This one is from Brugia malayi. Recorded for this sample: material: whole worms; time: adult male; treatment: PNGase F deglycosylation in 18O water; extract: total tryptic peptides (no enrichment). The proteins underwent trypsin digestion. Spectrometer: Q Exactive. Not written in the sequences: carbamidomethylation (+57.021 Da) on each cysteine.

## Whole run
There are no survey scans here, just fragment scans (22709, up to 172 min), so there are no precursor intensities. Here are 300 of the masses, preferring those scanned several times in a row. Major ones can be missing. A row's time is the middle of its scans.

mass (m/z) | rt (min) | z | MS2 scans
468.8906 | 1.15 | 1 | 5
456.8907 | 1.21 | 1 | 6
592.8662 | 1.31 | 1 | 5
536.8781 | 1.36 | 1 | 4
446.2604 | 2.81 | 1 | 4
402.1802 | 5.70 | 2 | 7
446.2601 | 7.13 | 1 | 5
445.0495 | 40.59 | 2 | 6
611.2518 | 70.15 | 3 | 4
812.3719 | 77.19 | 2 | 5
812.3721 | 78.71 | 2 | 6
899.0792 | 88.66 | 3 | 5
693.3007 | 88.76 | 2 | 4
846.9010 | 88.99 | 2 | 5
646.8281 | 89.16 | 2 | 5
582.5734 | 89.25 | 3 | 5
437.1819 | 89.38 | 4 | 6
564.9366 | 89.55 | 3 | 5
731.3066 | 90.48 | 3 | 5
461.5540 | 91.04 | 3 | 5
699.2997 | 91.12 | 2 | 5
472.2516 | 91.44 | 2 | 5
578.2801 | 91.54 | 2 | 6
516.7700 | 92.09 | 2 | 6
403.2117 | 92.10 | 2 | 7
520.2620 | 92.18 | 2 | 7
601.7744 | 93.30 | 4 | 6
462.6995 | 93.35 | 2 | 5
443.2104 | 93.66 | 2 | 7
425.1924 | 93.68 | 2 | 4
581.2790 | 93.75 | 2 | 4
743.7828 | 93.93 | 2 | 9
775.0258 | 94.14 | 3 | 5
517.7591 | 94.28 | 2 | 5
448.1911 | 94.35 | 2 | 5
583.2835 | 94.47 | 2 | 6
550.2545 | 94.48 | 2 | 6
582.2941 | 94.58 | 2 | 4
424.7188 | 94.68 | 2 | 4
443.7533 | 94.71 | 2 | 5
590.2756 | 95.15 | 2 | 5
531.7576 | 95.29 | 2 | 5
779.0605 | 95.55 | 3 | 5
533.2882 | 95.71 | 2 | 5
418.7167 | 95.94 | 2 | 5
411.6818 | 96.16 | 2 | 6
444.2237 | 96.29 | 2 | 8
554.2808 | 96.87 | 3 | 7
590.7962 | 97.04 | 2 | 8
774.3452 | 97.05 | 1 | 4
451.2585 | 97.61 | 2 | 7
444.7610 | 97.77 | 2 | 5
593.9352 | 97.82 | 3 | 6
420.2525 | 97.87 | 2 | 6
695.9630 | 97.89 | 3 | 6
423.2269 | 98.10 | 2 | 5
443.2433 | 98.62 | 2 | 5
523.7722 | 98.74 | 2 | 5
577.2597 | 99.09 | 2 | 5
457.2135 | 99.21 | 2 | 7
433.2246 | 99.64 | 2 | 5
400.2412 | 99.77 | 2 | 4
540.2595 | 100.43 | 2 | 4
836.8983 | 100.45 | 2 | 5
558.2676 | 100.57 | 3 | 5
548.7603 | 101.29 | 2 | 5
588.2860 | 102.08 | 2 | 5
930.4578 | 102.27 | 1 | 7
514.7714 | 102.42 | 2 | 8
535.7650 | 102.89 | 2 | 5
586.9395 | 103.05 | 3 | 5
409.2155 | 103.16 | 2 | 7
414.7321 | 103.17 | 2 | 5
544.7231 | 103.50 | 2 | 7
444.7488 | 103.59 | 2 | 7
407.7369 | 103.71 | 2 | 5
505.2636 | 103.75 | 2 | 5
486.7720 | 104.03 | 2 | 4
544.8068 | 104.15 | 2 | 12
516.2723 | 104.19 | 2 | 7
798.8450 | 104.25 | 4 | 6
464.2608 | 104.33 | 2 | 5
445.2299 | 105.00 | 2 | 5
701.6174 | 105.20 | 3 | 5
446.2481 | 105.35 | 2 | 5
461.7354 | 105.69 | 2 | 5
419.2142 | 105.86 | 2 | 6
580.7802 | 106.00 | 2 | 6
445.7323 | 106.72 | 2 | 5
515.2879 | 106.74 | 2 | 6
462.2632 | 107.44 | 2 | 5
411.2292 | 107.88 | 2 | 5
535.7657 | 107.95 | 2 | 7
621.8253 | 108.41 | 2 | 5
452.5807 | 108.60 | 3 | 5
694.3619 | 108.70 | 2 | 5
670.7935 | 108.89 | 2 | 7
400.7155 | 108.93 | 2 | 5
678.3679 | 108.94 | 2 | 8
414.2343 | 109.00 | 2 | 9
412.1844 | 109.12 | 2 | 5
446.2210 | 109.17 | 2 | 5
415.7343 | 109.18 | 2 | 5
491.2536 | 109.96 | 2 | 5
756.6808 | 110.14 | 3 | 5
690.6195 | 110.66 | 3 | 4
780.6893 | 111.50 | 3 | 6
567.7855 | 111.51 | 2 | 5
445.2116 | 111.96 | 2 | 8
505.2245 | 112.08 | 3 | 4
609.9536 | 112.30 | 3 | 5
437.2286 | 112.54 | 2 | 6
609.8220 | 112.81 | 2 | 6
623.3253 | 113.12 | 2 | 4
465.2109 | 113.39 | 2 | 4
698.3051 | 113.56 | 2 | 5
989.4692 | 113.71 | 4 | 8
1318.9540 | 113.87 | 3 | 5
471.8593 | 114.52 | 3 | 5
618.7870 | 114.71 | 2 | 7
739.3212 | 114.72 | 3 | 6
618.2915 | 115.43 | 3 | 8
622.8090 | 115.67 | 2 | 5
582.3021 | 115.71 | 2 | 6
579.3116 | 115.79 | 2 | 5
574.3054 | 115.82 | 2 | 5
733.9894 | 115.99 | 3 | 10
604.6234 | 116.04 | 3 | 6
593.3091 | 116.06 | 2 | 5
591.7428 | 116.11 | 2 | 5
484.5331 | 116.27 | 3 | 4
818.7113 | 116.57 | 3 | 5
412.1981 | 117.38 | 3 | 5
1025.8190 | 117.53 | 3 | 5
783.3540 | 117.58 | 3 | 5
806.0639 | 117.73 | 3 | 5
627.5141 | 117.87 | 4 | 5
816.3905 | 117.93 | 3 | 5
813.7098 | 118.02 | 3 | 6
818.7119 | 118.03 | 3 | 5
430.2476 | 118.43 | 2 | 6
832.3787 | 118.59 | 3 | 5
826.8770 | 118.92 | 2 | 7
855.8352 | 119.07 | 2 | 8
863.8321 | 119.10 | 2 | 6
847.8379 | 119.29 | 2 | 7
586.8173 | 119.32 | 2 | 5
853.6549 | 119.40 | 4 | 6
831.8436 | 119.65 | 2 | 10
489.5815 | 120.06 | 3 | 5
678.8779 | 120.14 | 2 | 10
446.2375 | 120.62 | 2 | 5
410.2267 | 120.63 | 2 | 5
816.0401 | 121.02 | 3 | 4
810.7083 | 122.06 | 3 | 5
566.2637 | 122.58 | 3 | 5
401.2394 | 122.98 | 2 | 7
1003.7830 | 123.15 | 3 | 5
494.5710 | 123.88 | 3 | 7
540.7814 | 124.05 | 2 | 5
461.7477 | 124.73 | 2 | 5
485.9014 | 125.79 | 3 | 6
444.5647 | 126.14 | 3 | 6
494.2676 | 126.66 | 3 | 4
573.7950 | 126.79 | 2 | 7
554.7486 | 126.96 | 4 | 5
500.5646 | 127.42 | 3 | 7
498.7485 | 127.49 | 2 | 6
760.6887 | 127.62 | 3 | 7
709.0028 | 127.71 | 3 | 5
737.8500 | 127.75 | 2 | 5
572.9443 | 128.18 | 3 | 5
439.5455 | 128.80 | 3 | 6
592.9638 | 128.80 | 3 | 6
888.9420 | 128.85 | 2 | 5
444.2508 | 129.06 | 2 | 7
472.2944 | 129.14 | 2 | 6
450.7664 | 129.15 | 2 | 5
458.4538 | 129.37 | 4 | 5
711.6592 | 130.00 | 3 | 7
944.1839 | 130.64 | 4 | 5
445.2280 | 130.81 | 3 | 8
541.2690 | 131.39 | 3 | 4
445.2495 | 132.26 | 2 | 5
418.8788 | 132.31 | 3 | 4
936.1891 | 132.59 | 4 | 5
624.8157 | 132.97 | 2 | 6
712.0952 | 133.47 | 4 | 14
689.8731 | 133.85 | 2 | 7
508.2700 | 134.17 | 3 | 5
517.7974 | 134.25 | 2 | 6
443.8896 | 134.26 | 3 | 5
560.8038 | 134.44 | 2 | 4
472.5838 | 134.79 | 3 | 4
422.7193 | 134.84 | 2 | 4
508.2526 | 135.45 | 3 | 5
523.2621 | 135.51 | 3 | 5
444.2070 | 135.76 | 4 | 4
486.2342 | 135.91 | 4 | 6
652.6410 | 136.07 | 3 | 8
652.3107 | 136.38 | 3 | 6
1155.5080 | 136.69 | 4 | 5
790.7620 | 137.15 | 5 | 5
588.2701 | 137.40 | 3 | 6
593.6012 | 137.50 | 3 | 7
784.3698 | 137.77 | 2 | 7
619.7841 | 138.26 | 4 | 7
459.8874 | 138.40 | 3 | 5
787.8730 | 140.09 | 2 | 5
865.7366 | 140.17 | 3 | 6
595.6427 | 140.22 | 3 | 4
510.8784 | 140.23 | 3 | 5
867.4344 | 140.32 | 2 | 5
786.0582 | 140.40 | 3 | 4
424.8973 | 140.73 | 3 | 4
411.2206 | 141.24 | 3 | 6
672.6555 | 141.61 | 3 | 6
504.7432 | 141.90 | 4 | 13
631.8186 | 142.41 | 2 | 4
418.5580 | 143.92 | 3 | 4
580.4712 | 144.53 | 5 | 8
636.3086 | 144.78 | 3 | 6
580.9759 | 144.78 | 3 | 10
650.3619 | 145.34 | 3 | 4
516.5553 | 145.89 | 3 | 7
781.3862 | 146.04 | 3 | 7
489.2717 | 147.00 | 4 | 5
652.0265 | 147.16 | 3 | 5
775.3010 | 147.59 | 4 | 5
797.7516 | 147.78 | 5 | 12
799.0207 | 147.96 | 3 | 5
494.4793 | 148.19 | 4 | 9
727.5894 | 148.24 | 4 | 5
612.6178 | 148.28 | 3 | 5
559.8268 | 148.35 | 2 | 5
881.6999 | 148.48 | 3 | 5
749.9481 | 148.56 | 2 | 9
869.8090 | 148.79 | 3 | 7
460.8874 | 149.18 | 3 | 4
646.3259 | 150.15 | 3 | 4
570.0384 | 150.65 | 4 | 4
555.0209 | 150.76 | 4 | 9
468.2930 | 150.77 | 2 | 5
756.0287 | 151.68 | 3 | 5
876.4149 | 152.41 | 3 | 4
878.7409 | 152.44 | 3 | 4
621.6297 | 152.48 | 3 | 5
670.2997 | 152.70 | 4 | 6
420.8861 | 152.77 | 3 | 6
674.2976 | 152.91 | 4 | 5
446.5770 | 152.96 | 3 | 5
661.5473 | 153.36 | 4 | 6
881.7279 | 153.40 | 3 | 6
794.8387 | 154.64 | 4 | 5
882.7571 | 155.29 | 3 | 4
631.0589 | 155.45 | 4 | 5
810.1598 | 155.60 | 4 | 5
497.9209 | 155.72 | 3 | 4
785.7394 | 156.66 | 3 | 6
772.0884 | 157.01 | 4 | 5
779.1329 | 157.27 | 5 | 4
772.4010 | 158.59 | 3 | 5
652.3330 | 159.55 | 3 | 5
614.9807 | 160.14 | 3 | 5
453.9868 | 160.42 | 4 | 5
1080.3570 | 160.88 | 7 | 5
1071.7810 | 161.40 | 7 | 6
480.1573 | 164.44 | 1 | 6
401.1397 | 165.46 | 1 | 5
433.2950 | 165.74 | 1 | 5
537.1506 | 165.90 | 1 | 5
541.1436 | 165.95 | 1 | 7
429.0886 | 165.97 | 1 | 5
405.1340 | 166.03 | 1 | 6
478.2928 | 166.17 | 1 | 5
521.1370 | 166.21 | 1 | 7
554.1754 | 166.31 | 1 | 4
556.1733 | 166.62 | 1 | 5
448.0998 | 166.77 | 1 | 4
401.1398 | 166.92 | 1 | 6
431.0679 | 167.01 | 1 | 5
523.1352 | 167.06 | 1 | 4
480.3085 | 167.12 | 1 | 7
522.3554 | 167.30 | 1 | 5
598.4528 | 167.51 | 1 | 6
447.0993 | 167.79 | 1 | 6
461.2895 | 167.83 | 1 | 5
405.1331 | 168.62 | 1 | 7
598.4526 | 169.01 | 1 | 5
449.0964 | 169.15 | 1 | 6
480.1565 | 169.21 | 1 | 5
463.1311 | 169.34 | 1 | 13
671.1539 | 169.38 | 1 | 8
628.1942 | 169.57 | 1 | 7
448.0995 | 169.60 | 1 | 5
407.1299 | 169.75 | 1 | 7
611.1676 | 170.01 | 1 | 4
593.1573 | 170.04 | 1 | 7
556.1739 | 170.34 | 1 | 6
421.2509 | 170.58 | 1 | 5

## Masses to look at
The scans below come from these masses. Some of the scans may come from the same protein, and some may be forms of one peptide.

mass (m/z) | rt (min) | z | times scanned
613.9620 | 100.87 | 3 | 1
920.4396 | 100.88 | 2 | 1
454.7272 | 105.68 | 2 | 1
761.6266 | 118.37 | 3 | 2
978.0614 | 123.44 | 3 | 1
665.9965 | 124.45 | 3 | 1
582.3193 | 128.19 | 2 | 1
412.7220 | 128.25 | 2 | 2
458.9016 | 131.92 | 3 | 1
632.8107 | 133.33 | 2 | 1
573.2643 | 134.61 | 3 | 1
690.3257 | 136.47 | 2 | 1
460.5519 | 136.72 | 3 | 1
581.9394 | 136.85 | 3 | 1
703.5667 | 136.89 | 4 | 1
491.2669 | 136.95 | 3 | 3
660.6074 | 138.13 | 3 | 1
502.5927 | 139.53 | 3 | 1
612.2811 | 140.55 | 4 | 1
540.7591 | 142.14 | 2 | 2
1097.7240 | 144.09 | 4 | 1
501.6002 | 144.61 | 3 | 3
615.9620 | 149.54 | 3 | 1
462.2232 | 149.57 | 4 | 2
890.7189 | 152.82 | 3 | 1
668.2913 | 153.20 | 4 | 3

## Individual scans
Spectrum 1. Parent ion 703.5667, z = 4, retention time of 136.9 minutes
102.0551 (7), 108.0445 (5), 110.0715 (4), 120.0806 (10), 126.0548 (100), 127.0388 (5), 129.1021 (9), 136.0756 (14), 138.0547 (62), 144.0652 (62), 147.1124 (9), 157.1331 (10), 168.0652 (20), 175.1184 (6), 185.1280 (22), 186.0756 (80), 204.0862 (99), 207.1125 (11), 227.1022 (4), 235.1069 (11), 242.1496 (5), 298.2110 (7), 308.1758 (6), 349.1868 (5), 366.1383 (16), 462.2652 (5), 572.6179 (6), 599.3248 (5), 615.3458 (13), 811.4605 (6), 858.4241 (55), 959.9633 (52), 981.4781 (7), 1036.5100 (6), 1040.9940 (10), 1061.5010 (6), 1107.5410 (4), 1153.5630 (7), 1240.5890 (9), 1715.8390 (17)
Assignment: SFIQSTATSGHHSISR with O-linked sugar of composition HexNAc3Hex3 (+1095.397 Da) (unlocalised) (prob. 90%)
Source protein: Bm8157, isoform d (Bm8157, A0A1P6CDW2)
Interpreted peaks:
immonium H 110.0715
immonium F 120.0806
HexNAc fragment oxonium 138.0547
HexNAc fragment oxonium 144.0652
HexNAc-2H2O oxonium 168.0652
y1 175.1184
HexNAc-H2O oxonium 186.0756
HexNAc oxonium 204.0862
a2 207.1125
b2 235.1069
IQ internal 242.1496
HexHexNAc oxonium 366.1383
y4 462.2652
Y0(3+) 572.6179
y5 599.3248
Y0(2+) 858.4241
Y1(2+) 959.9633
y9 981.4781
y11 1153.5630
y12 1240.5890
Y0 1715.8390

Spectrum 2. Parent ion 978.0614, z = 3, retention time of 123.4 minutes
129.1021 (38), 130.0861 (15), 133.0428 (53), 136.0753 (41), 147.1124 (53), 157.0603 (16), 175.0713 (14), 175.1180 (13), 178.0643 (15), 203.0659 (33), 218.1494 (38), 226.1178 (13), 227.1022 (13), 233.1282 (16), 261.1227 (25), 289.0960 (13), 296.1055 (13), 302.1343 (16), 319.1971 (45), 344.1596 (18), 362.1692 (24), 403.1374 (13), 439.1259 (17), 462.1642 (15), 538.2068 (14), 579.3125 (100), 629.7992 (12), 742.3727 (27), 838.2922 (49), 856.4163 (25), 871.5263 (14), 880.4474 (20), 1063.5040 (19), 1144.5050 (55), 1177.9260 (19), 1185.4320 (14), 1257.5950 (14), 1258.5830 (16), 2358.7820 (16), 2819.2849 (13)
Assignment: SDVCYDKDSDCSNEICQNYPYTAK (prob. 99%)
Source protein: Bm8157, isoform d (Bm8157, A0A1P6CDW2)
Interpreted peaks:
y1-H2O 129.1021
y1-NH3 130.0861
immonium C(cam) 133.0428
immonium Y 136.0753
y1 147.1124
a2 175.0713
b2 203.0659
y2 218.1494
YP-CO internal 233.1282
YP internal 261.1227
CQ internal 289.0960
b3 302.1343
y3 319.1971
PYT-H2O internal 344.1596
PYT internal 362.1692
CQN internal 403.1374
CYD internal 439.1259
b4 462.1642
y5 579.3125
y6 742.3727
b14(2+) 838.2922
y7 856.4163
y9 1144.5050
b10 1185.4320
y10 1257.5950

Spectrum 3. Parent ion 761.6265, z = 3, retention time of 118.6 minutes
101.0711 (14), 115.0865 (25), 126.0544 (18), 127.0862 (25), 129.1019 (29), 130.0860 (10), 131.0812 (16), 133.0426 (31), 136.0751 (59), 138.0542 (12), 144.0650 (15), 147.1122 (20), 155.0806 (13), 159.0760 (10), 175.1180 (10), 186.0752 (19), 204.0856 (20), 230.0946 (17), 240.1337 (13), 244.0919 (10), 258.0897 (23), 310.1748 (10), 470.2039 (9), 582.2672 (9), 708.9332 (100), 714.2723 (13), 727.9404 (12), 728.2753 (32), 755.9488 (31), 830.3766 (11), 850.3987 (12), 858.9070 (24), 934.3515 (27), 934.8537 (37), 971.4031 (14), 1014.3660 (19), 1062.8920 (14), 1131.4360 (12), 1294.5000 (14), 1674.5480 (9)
Assignment: TGPCSDENQYCEKEDCYK (prob. 99%)
Source protein: Bm8157, isoform d (Bm8157, A0A1P6CDW2)
Interpreted peaks:
immonium Q 101.0711
y1-H2O 129.1019
y1-NH3 130.0860
a2 131.0812
immonium C(cam) 133.0426
immonium Y 136.0751
y1 147.1122
b2 159.0760
y2 310.1748
y3 470.2039
y16(3+) 708.9332
y5 714.2723
y17(3+) 727.9404
precursor-NH3(3+) 755.9488
y14(2+) 934.3515
y14(2+)+i 934.8537
y7 971.4031
y15(2+) 1014.3660
y16(2+) 1062.8920
y8 1131.4360
y9 1294.5000

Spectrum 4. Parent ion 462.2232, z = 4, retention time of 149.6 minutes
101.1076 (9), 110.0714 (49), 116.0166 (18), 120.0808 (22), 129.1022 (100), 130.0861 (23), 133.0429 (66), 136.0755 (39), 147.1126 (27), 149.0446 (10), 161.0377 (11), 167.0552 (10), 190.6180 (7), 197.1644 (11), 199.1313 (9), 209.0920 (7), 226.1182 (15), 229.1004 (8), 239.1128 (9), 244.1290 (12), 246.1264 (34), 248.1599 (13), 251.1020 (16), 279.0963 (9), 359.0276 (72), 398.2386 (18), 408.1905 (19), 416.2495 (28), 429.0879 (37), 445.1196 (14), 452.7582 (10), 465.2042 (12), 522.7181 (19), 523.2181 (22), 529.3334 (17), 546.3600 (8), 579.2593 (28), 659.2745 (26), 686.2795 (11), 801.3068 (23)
Assignment: KLSSLCIDKDYDCTK (prob. 99%)
Source protein: Bm8157, isoform d (Bm8157, A0A1P6CDW2)
Interpreted peaks:
a1 101.1076
y1-H2O 129.1022
y1-NH3 130.0861
immonium C(cam) 133.0429
immonium Y 136.0755
y1 147.1126
y2 248.1599
b4-H2O 398.2386
y3 408.1905
b4 416.2495
y7(2+) 465.2042
y8(2+) 522.7181
y4 523.2181
b5 529.3334
y9(2+) 579.2593
y10(2+) 659.2745
y5 686.2795
y6 801.3068

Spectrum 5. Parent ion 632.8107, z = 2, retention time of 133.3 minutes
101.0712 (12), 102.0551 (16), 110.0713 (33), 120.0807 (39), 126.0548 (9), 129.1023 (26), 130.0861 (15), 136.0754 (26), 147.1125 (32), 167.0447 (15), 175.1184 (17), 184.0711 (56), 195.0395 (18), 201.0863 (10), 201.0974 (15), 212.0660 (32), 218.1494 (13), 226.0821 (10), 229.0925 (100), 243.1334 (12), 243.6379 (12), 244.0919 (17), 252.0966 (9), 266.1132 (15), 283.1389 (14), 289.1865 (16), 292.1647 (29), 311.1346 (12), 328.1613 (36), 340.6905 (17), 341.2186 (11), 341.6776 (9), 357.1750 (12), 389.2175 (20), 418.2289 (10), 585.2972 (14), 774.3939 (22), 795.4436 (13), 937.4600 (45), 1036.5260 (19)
Assignment: none found

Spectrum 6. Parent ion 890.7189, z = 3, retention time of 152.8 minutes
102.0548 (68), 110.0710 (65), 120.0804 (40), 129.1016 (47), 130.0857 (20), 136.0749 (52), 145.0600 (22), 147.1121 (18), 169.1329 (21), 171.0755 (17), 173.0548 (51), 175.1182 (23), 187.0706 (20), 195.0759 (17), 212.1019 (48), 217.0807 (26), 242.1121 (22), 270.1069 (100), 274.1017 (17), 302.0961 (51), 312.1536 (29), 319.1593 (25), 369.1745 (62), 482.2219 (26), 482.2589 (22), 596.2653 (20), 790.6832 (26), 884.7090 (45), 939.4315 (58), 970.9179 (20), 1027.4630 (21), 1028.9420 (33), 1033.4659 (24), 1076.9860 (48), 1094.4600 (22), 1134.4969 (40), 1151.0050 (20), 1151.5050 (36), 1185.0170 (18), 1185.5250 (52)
Assignment: DGETDSSTPVDHHFICYLNYGDK (prob. 90%)
Source protein: Ubiquitin carboxyl-terminal hydrolase (Bm13846, A0A0H5S0S1)
Interpreted peaks:
immonium E 102.0548
immonium H 110.0710
immonium F 120.0804
y1-H2O 129.1016
y1-NH3 130.0857
immonium Y 136.0749
a2 145.0600
y1 147.1121
b2 173.0548
GE internal 187.0706
TD internal 217.0807
a3 274.1017
b3 302.0961
PVD internal 312.1536
y3 319.1593
y4 482.2219
y5 596.2653
precursor-H2O(3+) 884.7090
y15(2+) 939.4315
b18-H2O(2+) 1028.9420
y17(2+) 1033.4659
y18(2+) 1076.9860
y19(2+) 1134.4969
y20(2+) 1185.0170

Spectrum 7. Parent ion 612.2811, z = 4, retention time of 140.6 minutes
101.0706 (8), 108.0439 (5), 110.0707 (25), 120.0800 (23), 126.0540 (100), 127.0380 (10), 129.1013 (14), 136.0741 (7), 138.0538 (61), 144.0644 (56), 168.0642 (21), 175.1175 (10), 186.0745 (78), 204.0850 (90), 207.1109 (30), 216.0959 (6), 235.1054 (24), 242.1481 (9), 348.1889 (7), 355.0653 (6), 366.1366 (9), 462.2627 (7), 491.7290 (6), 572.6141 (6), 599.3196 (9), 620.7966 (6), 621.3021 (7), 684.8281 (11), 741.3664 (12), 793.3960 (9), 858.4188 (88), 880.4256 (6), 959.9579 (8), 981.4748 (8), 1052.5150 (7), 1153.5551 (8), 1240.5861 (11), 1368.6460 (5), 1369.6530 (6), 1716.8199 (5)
Assignment: SFIQSTATSGHHSISR with O-linked sugar of composition HexNAc2Hex2 (+730.264 Da) (unlocalised) (prob. 90%)
Source protein: Bm8157, isoform d (Bm8157, A0A1P6CDW2)
Interpreted peaks:
immonium Q 101.0706
immonium H 110.0707
immonium F 120.0800
HexNAc fragment oxonium 138.0538
HexNAc fragment oxonium 144.0644
HexNAc-2H2O oxonium 168.0642
y1 175.1175
HexNAc-H2O oxonium 186.0745
HexNAc oxonium 204.0850
a2 207.1109
QS internal 216.0959
b2 235.1054
IQ internal 242.1481
b3 348.1889
HexHexNAc oxonium 366.1366
y4 462.2627
Y0(3+) 572.6141
y5 599.3196
y12(2+) 620.7966
y12(2+)+i 621.3021
y13(2+) 684.8281
y14(2+) 741.3664
y7 793.3960
Y0(2+) 858.4188
y8 880.4256
Y1(2+) 959.9579
y9 981.4748
y10 1052.5150
y11 1153.5551
y12 1240.5861
y13 1368.6460
y13+i 1369.6530

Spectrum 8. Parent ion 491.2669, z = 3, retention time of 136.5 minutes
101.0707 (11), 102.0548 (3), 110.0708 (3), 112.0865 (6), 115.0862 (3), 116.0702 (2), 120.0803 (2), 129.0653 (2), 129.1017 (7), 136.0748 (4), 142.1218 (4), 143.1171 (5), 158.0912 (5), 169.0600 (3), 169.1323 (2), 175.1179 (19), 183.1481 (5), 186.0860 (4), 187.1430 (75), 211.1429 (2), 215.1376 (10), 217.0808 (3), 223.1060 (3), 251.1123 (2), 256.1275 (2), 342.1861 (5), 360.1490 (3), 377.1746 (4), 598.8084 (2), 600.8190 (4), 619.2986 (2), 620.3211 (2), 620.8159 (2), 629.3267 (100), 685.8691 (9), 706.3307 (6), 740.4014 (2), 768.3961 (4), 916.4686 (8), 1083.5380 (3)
Assignment: TLGQRPISEISDR (prob. 99%)
Source protein: Bm8157, isoform d (Bm8157, A0A1P6CDW2)
Interpreted peaks:
immonium Q 101.0707
immonium E 102.0548
immonium R-NH3 112.0865
y1-NH3 158.0912
y1 175.1179
PI-CO internal 183.1481
GQ internal 186.0860
a2 187.1430
PI internal 211.1429
b2 215.1376
SE internal 217.0808
GQR internal 342.1861
y3-NH3 360.1490
y3 377.1746
y10(2+) 600.8190
y5 619.2986
y11-H2O(2+) 620.3211
y11-NH3(2+) 620.8159
y11(2+) 629.3267
y12(2+) 685.8691
y6 706.3307
y8 916.4686

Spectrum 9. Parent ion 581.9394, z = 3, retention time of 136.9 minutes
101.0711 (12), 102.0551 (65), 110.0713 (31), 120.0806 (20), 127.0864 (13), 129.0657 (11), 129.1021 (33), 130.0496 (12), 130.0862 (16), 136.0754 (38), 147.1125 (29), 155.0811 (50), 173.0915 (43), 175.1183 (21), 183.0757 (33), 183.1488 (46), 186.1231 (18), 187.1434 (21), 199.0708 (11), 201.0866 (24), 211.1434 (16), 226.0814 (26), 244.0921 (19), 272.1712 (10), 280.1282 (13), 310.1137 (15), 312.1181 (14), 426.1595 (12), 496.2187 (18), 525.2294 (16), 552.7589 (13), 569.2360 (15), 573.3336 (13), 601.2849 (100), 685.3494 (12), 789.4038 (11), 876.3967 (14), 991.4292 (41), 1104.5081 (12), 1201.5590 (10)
Assignment: EAENVPLN[Deamidated]GHLCFDK (prob. 99%)
Source protein: Bm8157, isoform d (Bm8157, A0A1P6CDW2)
Interpreted peaks:
a1 102.0551
immonium H 110.0713
immonium F 120.0806
y1-H2O 129.1021
y1-NH3 130.0862
y1 147.1125
a2 173.0915
b2-H2O 183.0757
PL-CO internal 183.1488
b2 201.0866
PL internal 211.1434
EN-H2O internal 226.0814
EN internal 244.0921
N[Deamidated]GH internal 310.1137
b3-H2O 312.1181
b4-H2O 426.1595
y8(2+) 496.2187
b5-H2O 525.2294
y9(2+) 552.7589
y4 569.2360
y10(2+) 601.2849
y7 876.3967
y8 991.4292
y9 1104.5081
y10 1201.5590

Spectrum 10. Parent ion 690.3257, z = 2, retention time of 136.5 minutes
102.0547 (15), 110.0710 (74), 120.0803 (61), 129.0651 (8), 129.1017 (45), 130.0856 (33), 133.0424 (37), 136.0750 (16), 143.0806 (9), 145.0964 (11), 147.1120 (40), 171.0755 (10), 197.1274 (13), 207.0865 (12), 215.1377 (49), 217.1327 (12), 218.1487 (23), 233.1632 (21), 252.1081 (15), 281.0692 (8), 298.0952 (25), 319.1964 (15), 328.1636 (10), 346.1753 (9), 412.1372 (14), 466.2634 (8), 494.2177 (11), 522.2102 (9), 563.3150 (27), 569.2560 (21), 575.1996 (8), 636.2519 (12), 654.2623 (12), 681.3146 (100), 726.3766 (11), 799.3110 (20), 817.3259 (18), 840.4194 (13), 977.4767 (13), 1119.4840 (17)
Assignment: EICHNYPFTAK (prob. 99%)
Source protein: Bm8157, isoform d (Bm8157, A0A1P6CDW2)
Interpreted peaks:
a1 102.0547
immonium H 110.0710
immonium F 120.0803
y1-H2O 129.1017
y1-NH3 130.0856
immonium C(cam) 133.0424
immonium Y 136.0750
y1 147.1120
a2 215.1377
y2 218.1487
HN internal 252.1081
CH internal 298.0952
y3 319.1964
PFT-H2O internal 328.1636
PFT internal 346.1753
CHN internal 412.1372
y4 466.2634
b4-H2O 522.2102
y5 563.3150
y9(2+) 569.2560
CHNY internal 575.1996
b5-H2O 636.2519
b5 654.2623
precursor-H2O(2+) 681.3146
y6 726.3766
b6-H2O 799.3110
b6 817.3259
y7 840.4194
y8 977.4767

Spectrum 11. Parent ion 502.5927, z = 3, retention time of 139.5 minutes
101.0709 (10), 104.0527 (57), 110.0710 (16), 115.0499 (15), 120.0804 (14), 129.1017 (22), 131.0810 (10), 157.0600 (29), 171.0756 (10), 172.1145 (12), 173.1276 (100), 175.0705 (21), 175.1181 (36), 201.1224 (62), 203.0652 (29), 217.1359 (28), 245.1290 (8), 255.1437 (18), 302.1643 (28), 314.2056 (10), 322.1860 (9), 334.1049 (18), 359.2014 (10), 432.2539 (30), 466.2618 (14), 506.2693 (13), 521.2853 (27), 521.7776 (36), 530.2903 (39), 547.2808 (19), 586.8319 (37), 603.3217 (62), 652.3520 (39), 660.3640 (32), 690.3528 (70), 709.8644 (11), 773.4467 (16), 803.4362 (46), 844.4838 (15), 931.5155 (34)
Assignment: SDMIQSAIIDKER (prob. 99%)
Source protein: Bm8157, isoform d (Bm8157, A0A1P6CDW2)
Interpreted peaks:
immonium Q 101.0709
immonium M 104.0527
a2 175.0705
y1 175.1181
b2 203.0652
MI-CO internal 217.1359
MI internal 245.1290
b3 334.1049
y3 432.2539
y8(2+) 466.2618
y9-H2O(2+) 521.2853
y9-NH3(2+) 521.7776
y9(2+) 530.2903
y4 547.2808
y10(2+) 586.8319
y11(2+) 652.3520
y5 660.3640
y12(2+) 709.8644
y6 773.4467
y7 844.4838
y8 931.5155

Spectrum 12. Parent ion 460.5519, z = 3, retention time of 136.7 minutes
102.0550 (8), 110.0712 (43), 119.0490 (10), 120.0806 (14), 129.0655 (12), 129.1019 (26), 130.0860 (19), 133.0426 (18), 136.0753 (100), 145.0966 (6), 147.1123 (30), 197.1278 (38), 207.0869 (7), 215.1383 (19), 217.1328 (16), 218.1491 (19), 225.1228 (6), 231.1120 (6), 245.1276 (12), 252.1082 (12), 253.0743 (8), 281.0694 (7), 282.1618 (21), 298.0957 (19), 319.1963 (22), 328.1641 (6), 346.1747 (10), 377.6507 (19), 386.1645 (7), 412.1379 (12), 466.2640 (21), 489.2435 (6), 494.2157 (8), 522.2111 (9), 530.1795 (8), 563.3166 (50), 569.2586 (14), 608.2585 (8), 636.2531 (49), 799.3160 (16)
Same neutral mass as scan 10, at another charge and at about the same time. The peaks in common include that scan's y1, y2, y3, y4, y5 and y9(2+).
Assignment: EICHNYPFTAK (prob. 99%)
Source protein: Bm8157, isoform d (Bm8157, A0A1P6CDW2)
Interpreted peaks:
a1 102.0550
immonium H 110.0712
immonium F 120.0806
y1-H2O 129.1019
y1-NH3 130.0860
immonium C(cam) 133.0426
immonium Y 136.0753
y1 147.1123
a2 215.1383
PF-CO internal 217.1328
y2 218.1491
b2-H2O 225.1228
PF internal 245.1276
HN internal 252.1082
y5(2+) 282.1618
CH internal 298.0957
y3 319.1963
PFT-H2O internal 328.1641
PFT internal 346.1747
CHN internal 412.1379
y4 466.2640
y8(2+) 489.2435
b4-H2O 522.2111
y5 563.3166
y9(2+) 569.2586
b10-H2O(2+) 608.2585
b5-H2O 636.2531
b6-H2O 799.3160

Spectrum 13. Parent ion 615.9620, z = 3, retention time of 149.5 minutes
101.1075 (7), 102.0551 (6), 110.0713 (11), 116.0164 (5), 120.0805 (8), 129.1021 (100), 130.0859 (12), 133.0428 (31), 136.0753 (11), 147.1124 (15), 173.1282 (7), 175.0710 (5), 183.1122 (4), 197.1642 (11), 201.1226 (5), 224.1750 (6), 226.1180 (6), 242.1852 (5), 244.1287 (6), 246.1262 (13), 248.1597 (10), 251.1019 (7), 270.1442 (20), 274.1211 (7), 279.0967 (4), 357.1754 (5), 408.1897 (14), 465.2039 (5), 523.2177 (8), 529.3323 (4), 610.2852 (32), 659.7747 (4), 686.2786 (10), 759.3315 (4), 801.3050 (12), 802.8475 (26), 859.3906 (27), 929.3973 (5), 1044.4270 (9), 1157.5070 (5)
Same neutral mass as scan 4, in a different charge state and at about the same time. Shared peaks include scan 4's b5, y1, y2, y3, y4, y5, y6 and y7(2+).
Assignment: KLSSLCIDKDYDCTK (prob. 99%)
Source protein: Bm8157, isoform d (Bm8157, A0A1P6CDW2)
Interpreted peaks:
a1 101.1075
y1-H2O 129.1021
y1-NH3 130.0859
immonium C(cam) 133.0428
immonium Y 136.0753
y1 147.1124
LS-CO internal 173.1282
SS internal 175.0710
LS-H2O internal 183.1122
LS internal 201.1226
b2-H2O 224.1750
b2 242.1852
DK internal 244.1287
LC-CO internal 246.1262
y2 248.1597
DY-CO internal 251.1019
LC internal 274.1211
DY internal 279.0967
y3 408.1897
y7(2+) 465.2039
y4 523.2177
b5 529.3323
precursor-NH3(3+) 610.2852
y5 686.2786
y12(2+) 759.3315
y6 801.3050
y13(2+) 802.8475
y14(2+) 859.3906
y7 929.3973
y8 1044.4270
y9 1157.5070

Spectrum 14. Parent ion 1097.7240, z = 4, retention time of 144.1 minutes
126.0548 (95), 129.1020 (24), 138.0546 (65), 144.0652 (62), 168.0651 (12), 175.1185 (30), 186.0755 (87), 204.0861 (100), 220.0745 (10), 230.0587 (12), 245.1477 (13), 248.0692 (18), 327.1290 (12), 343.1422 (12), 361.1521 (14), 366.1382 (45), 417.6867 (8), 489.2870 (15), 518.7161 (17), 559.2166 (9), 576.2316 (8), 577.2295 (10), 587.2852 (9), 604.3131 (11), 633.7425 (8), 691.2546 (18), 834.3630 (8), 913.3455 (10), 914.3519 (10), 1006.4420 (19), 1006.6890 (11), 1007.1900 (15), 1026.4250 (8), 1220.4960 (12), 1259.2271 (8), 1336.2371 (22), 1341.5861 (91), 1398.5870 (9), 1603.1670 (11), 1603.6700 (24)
Assignment: CSISELKPTPDNLENEGSIITLDDDDDSDDDDTGRR plus O-linked sugar of composition HexNAc1Hex1 (+365.132 Da), site not determined (prob. 90%)
Source protein: Bm8157, isoform d (Bm8157, A0A1P6CDW2)
Interpreted peaks:
HexNAc fragment oxonium 138.0546
HexNAc fragment oxonium 144.0652
HexNAc-2H2O oxonium 168.0651
y1 175.1185
HexNAc-H2O oxonium 186.0755
HexNAc oxonium 204.0861
a2 220.0745
b2-H2O 230.0587
y4(2+) 245.1477
b2 248.0692
PDN internal 327.1290
b3-H2O 343.1422
b3 361.1521
HexHexNAc oxonium 366.1382
y7(2+) 417.6867
y4 489.2870
y9(2+) 518.7161
b5-H2O 559.2166
y10(2+) 576.2316
b5 577.2295
y5-NH3 587.2852
y5 604.3131
y11(2+) 633.7425
y12(2+) 691.2546
y7 834.3630
y16(2+) 913.3455
Y0(4+) 1006.4420
Y0(4+)+i 1006.6890
y18(2+) 1026.4250
y34(3+) 1259.2271
Y0(3+) 1341.5861
y29(2+) 1603.1670
y29(2+)+i 1603.6700

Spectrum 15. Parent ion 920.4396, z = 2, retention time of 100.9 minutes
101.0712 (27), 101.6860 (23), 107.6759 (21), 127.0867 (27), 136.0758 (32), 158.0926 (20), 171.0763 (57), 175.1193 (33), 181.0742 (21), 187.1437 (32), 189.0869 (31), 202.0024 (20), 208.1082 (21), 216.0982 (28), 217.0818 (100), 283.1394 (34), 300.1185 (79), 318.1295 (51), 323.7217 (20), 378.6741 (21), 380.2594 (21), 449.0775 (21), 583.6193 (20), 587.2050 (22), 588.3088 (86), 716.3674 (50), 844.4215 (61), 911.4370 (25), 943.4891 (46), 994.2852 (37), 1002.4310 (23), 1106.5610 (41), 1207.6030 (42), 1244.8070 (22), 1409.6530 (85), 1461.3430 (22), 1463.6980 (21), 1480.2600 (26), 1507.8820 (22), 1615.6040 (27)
Assignment: TDTISDTYVQQPTSQR (prob. 99%)
Source protein: Bm8157, isoform d (Bm8157, A0A1P6CDW2)
Interpreted peaks:
immonium Q 101.0712
immonium Y 136.0758
y1-NH3 158.0926
y1 175.1193
a2 189.0869
SQ internal 216.0982
b2 217.0818
b3-H2O 300.1185
b3 318.1295
y5 588.3088
y6 716.3674
y7 844.4215
precursor-H2O(2+) 911.4370
y8 943.4891
y9 1106.5610
y10 1207.6030
y12 1409.6530

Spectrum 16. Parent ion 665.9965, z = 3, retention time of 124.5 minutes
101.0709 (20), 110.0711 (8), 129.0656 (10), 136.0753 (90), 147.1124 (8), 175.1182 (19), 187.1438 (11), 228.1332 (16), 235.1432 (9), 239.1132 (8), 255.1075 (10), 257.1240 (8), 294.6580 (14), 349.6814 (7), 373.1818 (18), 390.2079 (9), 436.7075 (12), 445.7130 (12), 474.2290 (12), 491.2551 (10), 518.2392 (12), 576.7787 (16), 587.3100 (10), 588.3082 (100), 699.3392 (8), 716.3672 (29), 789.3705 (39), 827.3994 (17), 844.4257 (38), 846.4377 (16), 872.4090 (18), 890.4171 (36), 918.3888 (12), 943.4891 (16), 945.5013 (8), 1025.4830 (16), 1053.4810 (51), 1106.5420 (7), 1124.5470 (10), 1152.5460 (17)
Compared with scan 15, this peptide measures about 156.10 Da heavier. Recurring here: that scan's y1, y5, y6, y7 and y8. Moved by the same mass: that scan's b2 to 373.1818 (b3 here), b3 to 474.2290 (b4 here).
Assignment: RTDTISDTYVQQPTSQR (prob. 99%)
Source protein: Bm8157, isoform d (Bm8157, A0A1P6CDW2)
Interpreted peaks:
immonium Q 101.0709
immonium Y 136.0753
y1 175.1182
VQ internal 228.1332
QQ internal 257.1240
y5(2+) 294.6580
y6-H2O(2+) 349.6814
b3 373.1818
y3 390.2079
b8-H2O(2+) 436.7075
b8(2+) 445.7130
b4 474.2290
y4 491.2551
b9-H2O(2+) 518.2392
b10(2+) 576.7787
b5 587.3100
y5 588.3082
y6-NH3 699.3392
y6 716.3672
b7 789.3705
y7-NH3 827.3994
y7 844.4257
b8-H2O 872.4090
b8 890.4171
y8 943.4891
a9 1025.4830
b9 1053.4810
a10 1124.5470
b10 1152.5460

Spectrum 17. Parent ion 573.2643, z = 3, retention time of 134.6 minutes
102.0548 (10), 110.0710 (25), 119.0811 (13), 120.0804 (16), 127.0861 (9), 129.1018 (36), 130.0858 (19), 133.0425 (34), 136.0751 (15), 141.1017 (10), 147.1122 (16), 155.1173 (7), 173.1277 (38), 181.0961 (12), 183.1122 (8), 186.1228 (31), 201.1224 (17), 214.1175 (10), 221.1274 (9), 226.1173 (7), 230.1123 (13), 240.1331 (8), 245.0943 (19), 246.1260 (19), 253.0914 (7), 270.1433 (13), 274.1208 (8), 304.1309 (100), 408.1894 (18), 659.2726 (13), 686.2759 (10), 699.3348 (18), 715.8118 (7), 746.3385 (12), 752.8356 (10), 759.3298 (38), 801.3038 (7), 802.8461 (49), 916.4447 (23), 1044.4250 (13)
Compared with scan 4, this peptide measures about 128.09 Da lighter. Shared peaks include scan 4's y1, y3, y5, y6 and y10(2+).
Assignment: LSSLCIDKDYDCTK (prob. 99%)
Source protein: Bm8157, isoform d (Bm8157, A0A1P6CDW2)
Interpreted peaks:
y1-H2O 129.1018
y1-NH3 130.0858
immonium C(cam) 133.0425
immonium Y 136.0751
y1 147.1122
a2 173.1277
b2-H2O 183.1122
b2 201.1224
b3-H2O 270.1433
y3 408.1894
y10(2+) 659.2726
y5 686.2759
y11(2+) 715.8118
y12(2+) 759.3298
y6 801.3038
y13(2+) 802.8461
y8 1044.4250

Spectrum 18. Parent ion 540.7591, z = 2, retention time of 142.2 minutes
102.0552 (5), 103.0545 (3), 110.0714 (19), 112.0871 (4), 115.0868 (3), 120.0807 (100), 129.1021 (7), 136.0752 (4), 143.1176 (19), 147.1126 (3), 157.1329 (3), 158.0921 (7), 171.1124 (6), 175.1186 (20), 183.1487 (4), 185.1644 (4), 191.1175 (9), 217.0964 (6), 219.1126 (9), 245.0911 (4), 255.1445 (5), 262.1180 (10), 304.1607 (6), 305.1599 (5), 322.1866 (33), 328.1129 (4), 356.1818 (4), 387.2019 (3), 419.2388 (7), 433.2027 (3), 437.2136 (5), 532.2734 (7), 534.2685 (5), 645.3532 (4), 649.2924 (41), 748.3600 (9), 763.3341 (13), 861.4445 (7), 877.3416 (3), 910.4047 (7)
Assignment: GLFNPDDFR (prob. 99%)
Source protein: V-type proton ATPase subunit F (bma-vha-9, A0A1I9G267)
Interpreted peaks:
immonium R-NH3 112.0871
immonium F 120.0807
a2 143.1176
y1-NH3 158.0921
b2 171.1124
y1 175.1186
FN internal 262.1180
y2-NH3 305.1599
y2 322.1866
PDD internal 328.1129
y3 437.2136
y5 649.2924
y6 763.3341
y7 910.4047

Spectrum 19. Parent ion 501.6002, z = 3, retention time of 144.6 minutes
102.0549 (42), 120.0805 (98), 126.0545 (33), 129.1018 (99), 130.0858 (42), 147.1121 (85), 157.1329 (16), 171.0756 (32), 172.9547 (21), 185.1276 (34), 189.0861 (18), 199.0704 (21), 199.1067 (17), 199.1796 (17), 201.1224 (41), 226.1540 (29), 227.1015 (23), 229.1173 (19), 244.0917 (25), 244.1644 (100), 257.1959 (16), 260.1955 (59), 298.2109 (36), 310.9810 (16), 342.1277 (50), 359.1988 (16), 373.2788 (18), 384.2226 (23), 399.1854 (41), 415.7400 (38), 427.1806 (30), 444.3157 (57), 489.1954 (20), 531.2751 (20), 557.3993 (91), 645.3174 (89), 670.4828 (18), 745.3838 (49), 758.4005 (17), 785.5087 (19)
Assignment: KKPEDFINEGTPK (prob. 99%)
Source protein: Cytochrome b-c1 complex subunit 8 (Bm4125, A0A0K0JDA5)
Interpreted peaks:
immonium E 102.0549
immonium F 120.0805
b2(2+) 129.1018
y1-NH3 130.0858
y1 147.1121
TP internal 199.1067
y2-H2O 226.1540
PE internal 227.1015
NE internal 244.0917
y2 244.1644
b2 257.1959
PED internal 342.1277
y4-H2O 384.2226
PEDF internal 489.1954
y5 531.2751
y6 645.3174
b6 745.3838
y7 758.4005

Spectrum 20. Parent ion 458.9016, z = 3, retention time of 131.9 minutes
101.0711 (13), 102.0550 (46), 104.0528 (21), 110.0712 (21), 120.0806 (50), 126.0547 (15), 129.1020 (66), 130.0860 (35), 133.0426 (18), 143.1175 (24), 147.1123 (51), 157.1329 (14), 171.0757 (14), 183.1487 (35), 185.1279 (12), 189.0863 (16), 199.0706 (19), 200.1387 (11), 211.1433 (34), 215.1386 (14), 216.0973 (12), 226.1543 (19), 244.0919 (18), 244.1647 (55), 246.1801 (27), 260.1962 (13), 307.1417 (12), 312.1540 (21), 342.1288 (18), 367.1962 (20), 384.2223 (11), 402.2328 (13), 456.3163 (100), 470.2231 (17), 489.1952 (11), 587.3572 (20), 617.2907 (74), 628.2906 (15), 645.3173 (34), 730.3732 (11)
Relative to scan 19, this peptide measures about 128.10 Da lighter. The peaks in common include scan 19's y1, y2 and y6. Shifted by that mass: that scan's b6 to 617.2907 (b5 here).
Assignment: KPEDFINEGTPK (prob. 99%)
Source protein: Cytochrome b-c1 complex subunit 8 (Bm4125, A0A0K0JDA5)
Interpreted peaks:
immonium E 102.0550
immonium F 120.0806
y1-H2O 129.1020
y1-NH3 130.0860
y1 147.1123
b2 226.1543
y2 244.1647
PED internal 342.1288
y4-H2O 384.2223
y4 402.2328
b4 470.2231
PEDF internal 489.1952
b5 617.2907
y6-NH3 628.2906
y6 645.3173
b6 730.3732

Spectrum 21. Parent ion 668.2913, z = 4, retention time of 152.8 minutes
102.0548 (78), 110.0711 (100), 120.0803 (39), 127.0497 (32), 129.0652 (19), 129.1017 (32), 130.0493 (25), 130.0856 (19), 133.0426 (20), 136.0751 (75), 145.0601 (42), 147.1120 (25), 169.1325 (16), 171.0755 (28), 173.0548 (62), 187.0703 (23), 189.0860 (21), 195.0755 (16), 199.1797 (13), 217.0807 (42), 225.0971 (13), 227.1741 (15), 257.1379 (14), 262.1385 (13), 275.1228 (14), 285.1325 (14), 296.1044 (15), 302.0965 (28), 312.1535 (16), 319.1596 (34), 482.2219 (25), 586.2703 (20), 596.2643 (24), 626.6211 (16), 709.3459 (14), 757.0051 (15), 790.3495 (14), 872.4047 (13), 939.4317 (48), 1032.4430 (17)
Same neutral mass as scan 6, in a different charge state and at about the same time. The peaks in common include that scan's b2, b3, y1, y3, y4, y5 and y15(2+).
Assignment: DGETDSSTPVDHHFICYLNYGDK (prob. 99%)
Source protein: Ubiquitin carboxyl-terminal hydrolase (Bm13846, A0A0H5S0S1)
Interpreted peaks:
immonium E 102.0548
immonium H 110.0711
immonium F 120.0803
y1-H2O 129.1017
y1-NH3 130.0856
immonium C(cam) 133.0426
immonium Y 136.0751
a2 145.0601
y1 147.1120
ST-H2O internal 171.0755
b2 173.0548
GE internal 187.0703
ST internal 189.0860
TD internal 217.0807
HF-CO internal 257.1379
y2 262.1385
HH internal 275.1228
HF internal 285.1325
b3 302.0965
PVD internal 312.1535
y3 319.1596
y4 482.2219
PVDHH internal 586.2703
y5 596.2643
y15(3+) 626.6211
y6 709.3459
y20(3+) 790.3495
y7 872.4047
y15(2+) 939.4317
y8 1032.4430

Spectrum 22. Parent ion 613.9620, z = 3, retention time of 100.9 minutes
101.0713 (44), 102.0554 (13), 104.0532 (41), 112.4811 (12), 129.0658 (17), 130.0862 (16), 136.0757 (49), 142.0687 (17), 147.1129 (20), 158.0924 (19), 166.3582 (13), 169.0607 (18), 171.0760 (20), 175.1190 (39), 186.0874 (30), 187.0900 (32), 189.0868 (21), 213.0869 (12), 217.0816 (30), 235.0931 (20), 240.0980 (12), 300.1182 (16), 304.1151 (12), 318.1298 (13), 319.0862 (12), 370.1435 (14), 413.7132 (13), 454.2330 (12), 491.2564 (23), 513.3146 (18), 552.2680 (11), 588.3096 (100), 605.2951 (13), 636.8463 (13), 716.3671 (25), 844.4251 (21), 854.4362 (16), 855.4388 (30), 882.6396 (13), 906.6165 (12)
Same neutral mass as scan 15, in a different charge state and at about the same time. Recurring here: scan 15's b2, b3, y1, y5, y6 and y7.
Assignment: TDTISDTYVQQPTSQR (prob. 90%)
Source protein: Bm8157, isoform d (Bm8157, A0A1P6CDW2)
Interpreted peaks:
immonium Q 101.0713
immonium Y 136.0757
y1-NH3 158.0924
y1 175.1190
a2 189.0868
b2 217.0816
b3-H2O 300.1182
SDT internal 304.1151
b3 318.1298
y7-H2O(2+) 413.7132
y4 491.2564
y5 588.3096
y6 716.3671
y7 844.4251

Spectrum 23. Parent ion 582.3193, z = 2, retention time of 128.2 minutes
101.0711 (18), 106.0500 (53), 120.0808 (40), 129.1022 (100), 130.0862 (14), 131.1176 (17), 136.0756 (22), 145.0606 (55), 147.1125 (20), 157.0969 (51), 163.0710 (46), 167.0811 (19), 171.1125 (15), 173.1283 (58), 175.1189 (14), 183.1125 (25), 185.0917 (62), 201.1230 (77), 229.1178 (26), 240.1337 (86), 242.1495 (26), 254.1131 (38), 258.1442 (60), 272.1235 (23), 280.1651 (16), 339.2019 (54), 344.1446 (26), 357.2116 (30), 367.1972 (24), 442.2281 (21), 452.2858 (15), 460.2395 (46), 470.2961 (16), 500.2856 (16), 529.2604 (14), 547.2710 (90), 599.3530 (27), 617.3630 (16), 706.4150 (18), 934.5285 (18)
Assignment: GVTVLFSPSIGS (prob. 99%)
Source protein: Uncharacterized protein (Bm6121, A0A4E9FKK2)
Interpreted peaks:
y1 106.0500
immonium F 120.0808
a2 129.1022
y2-H2O 145.0606
b2 157.0969
y2 163.0710
SP-H2O internal 167.0811
IG internal 171.1125
VT-CO internal 173.1283
VT-H2O internal 183.1125
SP internal 185.0917
VT internal 201.1230
b3-H2O 240.1337
SPS-H2O internal 254.1131
b3 258.1442
SPS internal 272.1235
b4-H2O 339.2019
b4 357.2116
y5-H2O 442.2281
b5-H2O 452.2858
y5 460.2395
b5 470.2961
y6-H2O 529.2604
y6 547.2710
b6-H2O 599.3530
b6 617.3630

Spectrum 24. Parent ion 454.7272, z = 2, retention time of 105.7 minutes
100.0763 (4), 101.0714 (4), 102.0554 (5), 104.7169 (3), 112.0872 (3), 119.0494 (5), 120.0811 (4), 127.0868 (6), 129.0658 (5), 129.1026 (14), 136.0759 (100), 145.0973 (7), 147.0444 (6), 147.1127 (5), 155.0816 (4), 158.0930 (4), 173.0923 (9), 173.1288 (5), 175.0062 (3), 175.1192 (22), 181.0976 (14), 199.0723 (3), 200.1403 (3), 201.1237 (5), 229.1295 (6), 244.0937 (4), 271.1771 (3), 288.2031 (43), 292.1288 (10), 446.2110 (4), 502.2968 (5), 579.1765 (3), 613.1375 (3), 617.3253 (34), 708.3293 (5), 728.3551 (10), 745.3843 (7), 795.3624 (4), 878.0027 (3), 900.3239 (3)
Assignment: YQDVDIR (prob. 99%)
Source protein: Small ribosomal subunit protein uS9 (bma-rps-16, A0A0J9XMG4)
Interpreted peaks:
immonium Q 101.0714
immonium R-NH3 112.0872
immonium Y 136.0759
y1-NH3 158.0930
y1 175.1192
QD internal 244.0937
y2-NH3 271.1771
y2 288.2031
b2 292.1288
precursor-NH3(2+) 446.2110
y4 502.2968
y5 617.3253
y6-NH3 728.3551
y6 745.3843

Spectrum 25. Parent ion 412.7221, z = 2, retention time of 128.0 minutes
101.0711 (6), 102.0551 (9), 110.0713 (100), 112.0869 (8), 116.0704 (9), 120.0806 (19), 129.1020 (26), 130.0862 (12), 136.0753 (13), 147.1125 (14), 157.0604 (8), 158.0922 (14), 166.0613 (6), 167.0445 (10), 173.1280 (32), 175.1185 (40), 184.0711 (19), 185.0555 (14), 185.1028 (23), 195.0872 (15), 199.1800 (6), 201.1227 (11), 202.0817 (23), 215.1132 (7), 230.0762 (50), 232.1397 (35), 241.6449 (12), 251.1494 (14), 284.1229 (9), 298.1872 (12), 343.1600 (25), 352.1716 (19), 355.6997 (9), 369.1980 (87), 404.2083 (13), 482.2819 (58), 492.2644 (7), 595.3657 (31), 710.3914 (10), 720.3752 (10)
Assignment: NDLIHGR (prob. 99%)
Source protein: Bm8157, isoform d (Bm8157, A0A1P6CDW2)
Interpreted peaks:
immonium H 110.0713
immonium R-NH3 112.0869
y1-NH3 158.0922
y1 175.1185
HG internal 195.0872
a2 202.0817
y2-NH3 215.1132
b2 230.0762
y2 232.1397
y4(2+) 241.6449
IH internal 251.1494
y5(2+) 298.1872
b3 343.1600
y3-NH3 352.1716
y6(2+) 355.6997
y3 369.1980
precursor-NH3(2+) 404.2083
y4 482.2819
y5 595.3657
y6 710.3914

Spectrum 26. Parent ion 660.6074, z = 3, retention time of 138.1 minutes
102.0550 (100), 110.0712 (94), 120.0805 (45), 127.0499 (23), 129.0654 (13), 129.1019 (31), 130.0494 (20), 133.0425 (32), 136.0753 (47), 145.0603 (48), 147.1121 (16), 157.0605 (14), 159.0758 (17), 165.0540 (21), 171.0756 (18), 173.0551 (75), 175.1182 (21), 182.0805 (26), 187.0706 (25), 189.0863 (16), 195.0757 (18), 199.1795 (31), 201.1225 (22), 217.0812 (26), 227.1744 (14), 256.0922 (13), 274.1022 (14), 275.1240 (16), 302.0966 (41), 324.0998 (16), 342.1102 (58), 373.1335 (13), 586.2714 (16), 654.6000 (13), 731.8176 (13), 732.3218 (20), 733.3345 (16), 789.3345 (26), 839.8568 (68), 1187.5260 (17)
Compared with scan 6, the neutral mass is about 690.33 Da lighter. Recurring here: scan 6's b2 and b3. Moved by the same mass, divided by the ion's charge: that scan's y18(2+) to 731.8176 (y12(2+) here), y19(2+) to 789.3345 (y13(2+) here), y20(2+) to 839.8568 (y14(2+) here).
Assignment: DGETDSSTPVDHHFICY (prob. 90%)
Source protein: Ubiquitin carboxyl-terminal hydrolase (Bm13846, A0A0H5S0S1)
Interpreted peaks:
immonium E 102.0550
immonium H 110.0712
immonium F 120.0805
immonium C(cam) 133.0425
immonium Y 136.0753
a2 145.0603
GE-CO internal 159.0758
ST-H2O internal 171.0756
b2 173.0551
y1 182.0805
GE internal 187.0706
ST internal 189.0863
TD internal 217.0812
a3 274.1022
HH internal 275.1240
b3 302.0966
y2-H2O 324.0998
y2 342.1102
PVDHH internal 586.2714
precursor-H2O(3+) 654.6000
y12(2+) 731.8176
y12(2+)+i 732.3218
PVDHHF internal 733.3345
y13(2+) 789.3345
y14(2+) 839.8568
y9 1187.5260

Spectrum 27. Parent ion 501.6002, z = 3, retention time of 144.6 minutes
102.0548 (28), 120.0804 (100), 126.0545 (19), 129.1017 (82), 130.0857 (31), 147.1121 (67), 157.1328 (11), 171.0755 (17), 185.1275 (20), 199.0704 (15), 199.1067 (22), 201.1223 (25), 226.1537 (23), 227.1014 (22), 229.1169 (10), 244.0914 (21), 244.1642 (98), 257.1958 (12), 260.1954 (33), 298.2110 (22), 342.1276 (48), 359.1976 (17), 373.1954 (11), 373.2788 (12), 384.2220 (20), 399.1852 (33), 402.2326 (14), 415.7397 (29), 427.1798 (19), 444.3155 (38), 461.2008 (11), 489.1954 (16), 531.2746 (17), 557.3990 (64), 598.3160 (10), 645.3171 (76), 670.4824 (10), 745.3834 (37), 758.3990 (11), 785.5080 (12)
Same precursor as scan 19 and at about the same time. The peaks in common include that scan's b2, b2(2+), b6, y1, y2, y5, y6 and y7.
Assignment: KKPEDFINEGTPK (prob. 99%)
Source protein: Cytochrome b-c1 complex subunit 8 (Bm4125, A0A0K0JDA5)
Interpreted peaks:
immonium E 102.0548
immonium F 120.0804
b2(2+) 129.1017
y1-NH3 130.0857
y1 147.1121
TP internal 199.1067
y2-H2O 226.1537
PE internal 227.1014
NE internal 244.0914
y2 244.1642
b2 257.1958
PED internal 342.1276
b6(2+) 373.1954
y4-H2O 384.2220
y4 402.2326
PEDF internal 489.1954
y5 531.2746
b5 598.3160
y6 645.3171
b6 745.3834
y7 758.3990

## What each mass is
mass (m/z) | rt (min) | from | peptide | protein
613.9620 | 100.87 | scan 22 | TDTISDTYVQQPTSQR | Bm8157, isoform d (A0A1P6CDW2)
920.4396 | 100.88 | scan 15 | TDTISDTYVQQPTSQR | Bm8157, isoform d (A0A1P6CDW2)
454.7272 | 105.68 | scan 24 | YQDVDIR | bma-rps-16
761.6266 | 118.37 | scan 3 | TGPCSDENQYCEKEDCYK | Bm8157, isoform d (A0A1P6CDW2)
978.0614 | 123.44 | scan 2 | SDVCYDKDSDCSNEICQNYPYTAK | Bm8157, isoform d (A0A1P6CDW2)
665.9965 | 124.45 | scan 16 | RTDTISDTYVQQPTSQR | Bm8157, isoform d (A0A1P6CDW2)
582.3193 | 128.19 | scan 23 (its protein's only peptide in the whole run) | GVTVLFSPSIGS | Uncharacterized protein (A0A4E9FKK2) (rests on one peptide)
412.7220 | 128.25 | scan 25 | NDLIHGR | Bm8157, isoform d (A0A1P6CDW2)
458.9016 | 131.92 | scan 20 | KPEDFINEGTPK | Cytochrome b-c1 complex subunit 8 (A0A0K0JDA5)
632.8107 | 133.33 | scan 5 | unknown | -
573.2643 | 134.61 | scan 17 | LSSLCIDKDYDCTK | Bm8157, isoform d (A0A1P6CDW2)
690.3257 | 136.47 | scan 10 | EICHNYPFTAK | Bm8157, isoform d (A0A1P6CDW2)
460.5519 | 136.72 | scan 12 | EICHNYPFTAK | Bm8157, isoform d (A0A1P6CDW2)
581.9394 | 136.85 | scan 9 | EAENVPLN[Deamidated]GHLCFDK | Bm8157, isoform d (A0A1P6CDW2)
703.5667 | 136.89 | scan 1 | SFIQSTATSGHHSISR plus O-linked sugar of composition HexNAc3Hex3 (+1095.397 Da), site not determined | Bm8157, isoform d (A0A1P6CDW2)
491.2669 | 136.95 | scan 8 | TLGQRPISEISDR | Bm8157, isoform d (A0A1P6CDW2)
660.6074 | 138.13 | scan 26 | DGETDSSTPVDHHFICY | Ubiquitin carboxyl-terminal hydrolase (A0A0H5S0S1)
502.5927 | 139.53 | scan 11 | SDMIQSAIIDKER | Bm8157, isoform d (A0A1P6CDW2)
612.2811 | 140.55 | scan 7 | SFIQSTATSGHHSISR with O-linked sugar of composition HexNAc2Hex2 (+730.264 Da) (unlocalised) | Bm8157, isoform d (A0A1P6CDW2)
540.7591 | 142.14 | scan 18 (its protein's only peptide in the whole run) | GLFNPDDFR | bma-vha-9 (rests on one peptide)
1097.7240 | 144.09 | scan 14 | CSISELKPTPDNLENEGSIITLDDDDDSDDDDTGRR, carrying O-linked sugar of composition HexNAc1Hex1 (+365.132 Da) at an undetermined site | Bm8157, isoform d (A0A1P6CDW2)
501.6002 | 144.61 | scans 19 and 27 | KKPEDFINEGTPK | Cytochrome b-c1 complex subunit 8 (A0A0K0JDA5)
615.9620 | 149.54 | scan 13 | KLSSLCIDKDYDCTK | Bm8157, isoform d (A0A1P6CDW2)
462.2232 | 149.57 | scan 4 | KLSSLCIDKDYDCTK | Bm8157, isoform d (A0A1P6CDW2)
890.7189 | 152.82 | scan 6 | DGETDSSTPVDHHFICYLNYGDK | Ubiquitin carboxyl-terminal hydrolase (A0A0H5S0S1)
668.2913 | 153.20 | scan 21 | DGETDSSTPVDHHFICYLNYGDK | Ubiquitin carboxyl-terminal hydrolase (A0A0H5S0S1)

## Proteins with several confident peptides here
- Scans 1, 2, 3, 4, 7, 8, 9, 10, 11, 12, 13, 14, 15, 16, 17, 22 and 25: 13 peptides of Bm8157, isoform d (Bm8157, A0A1P6CDW2). These scans cover residues 97-120, 157-195, 236-250, 337-388, 398-404, 428-440, 445-461 and 470-487 of its 503 residues.
- Scans 6, 21 and 26: 2 peptides of Ubiquitin carboxyl-terminal hydrolase (Bm13846, A0A0H5S0S1). These scans cover residues 154-176 of its 228 residues.
- Scans 19, 20 and 27: 2 peptides of Cytochrome b-c1 complex subunit 8 (Bm4125, A0A0K0JDA5). These scans cover residues 81-93 of its 95 residues.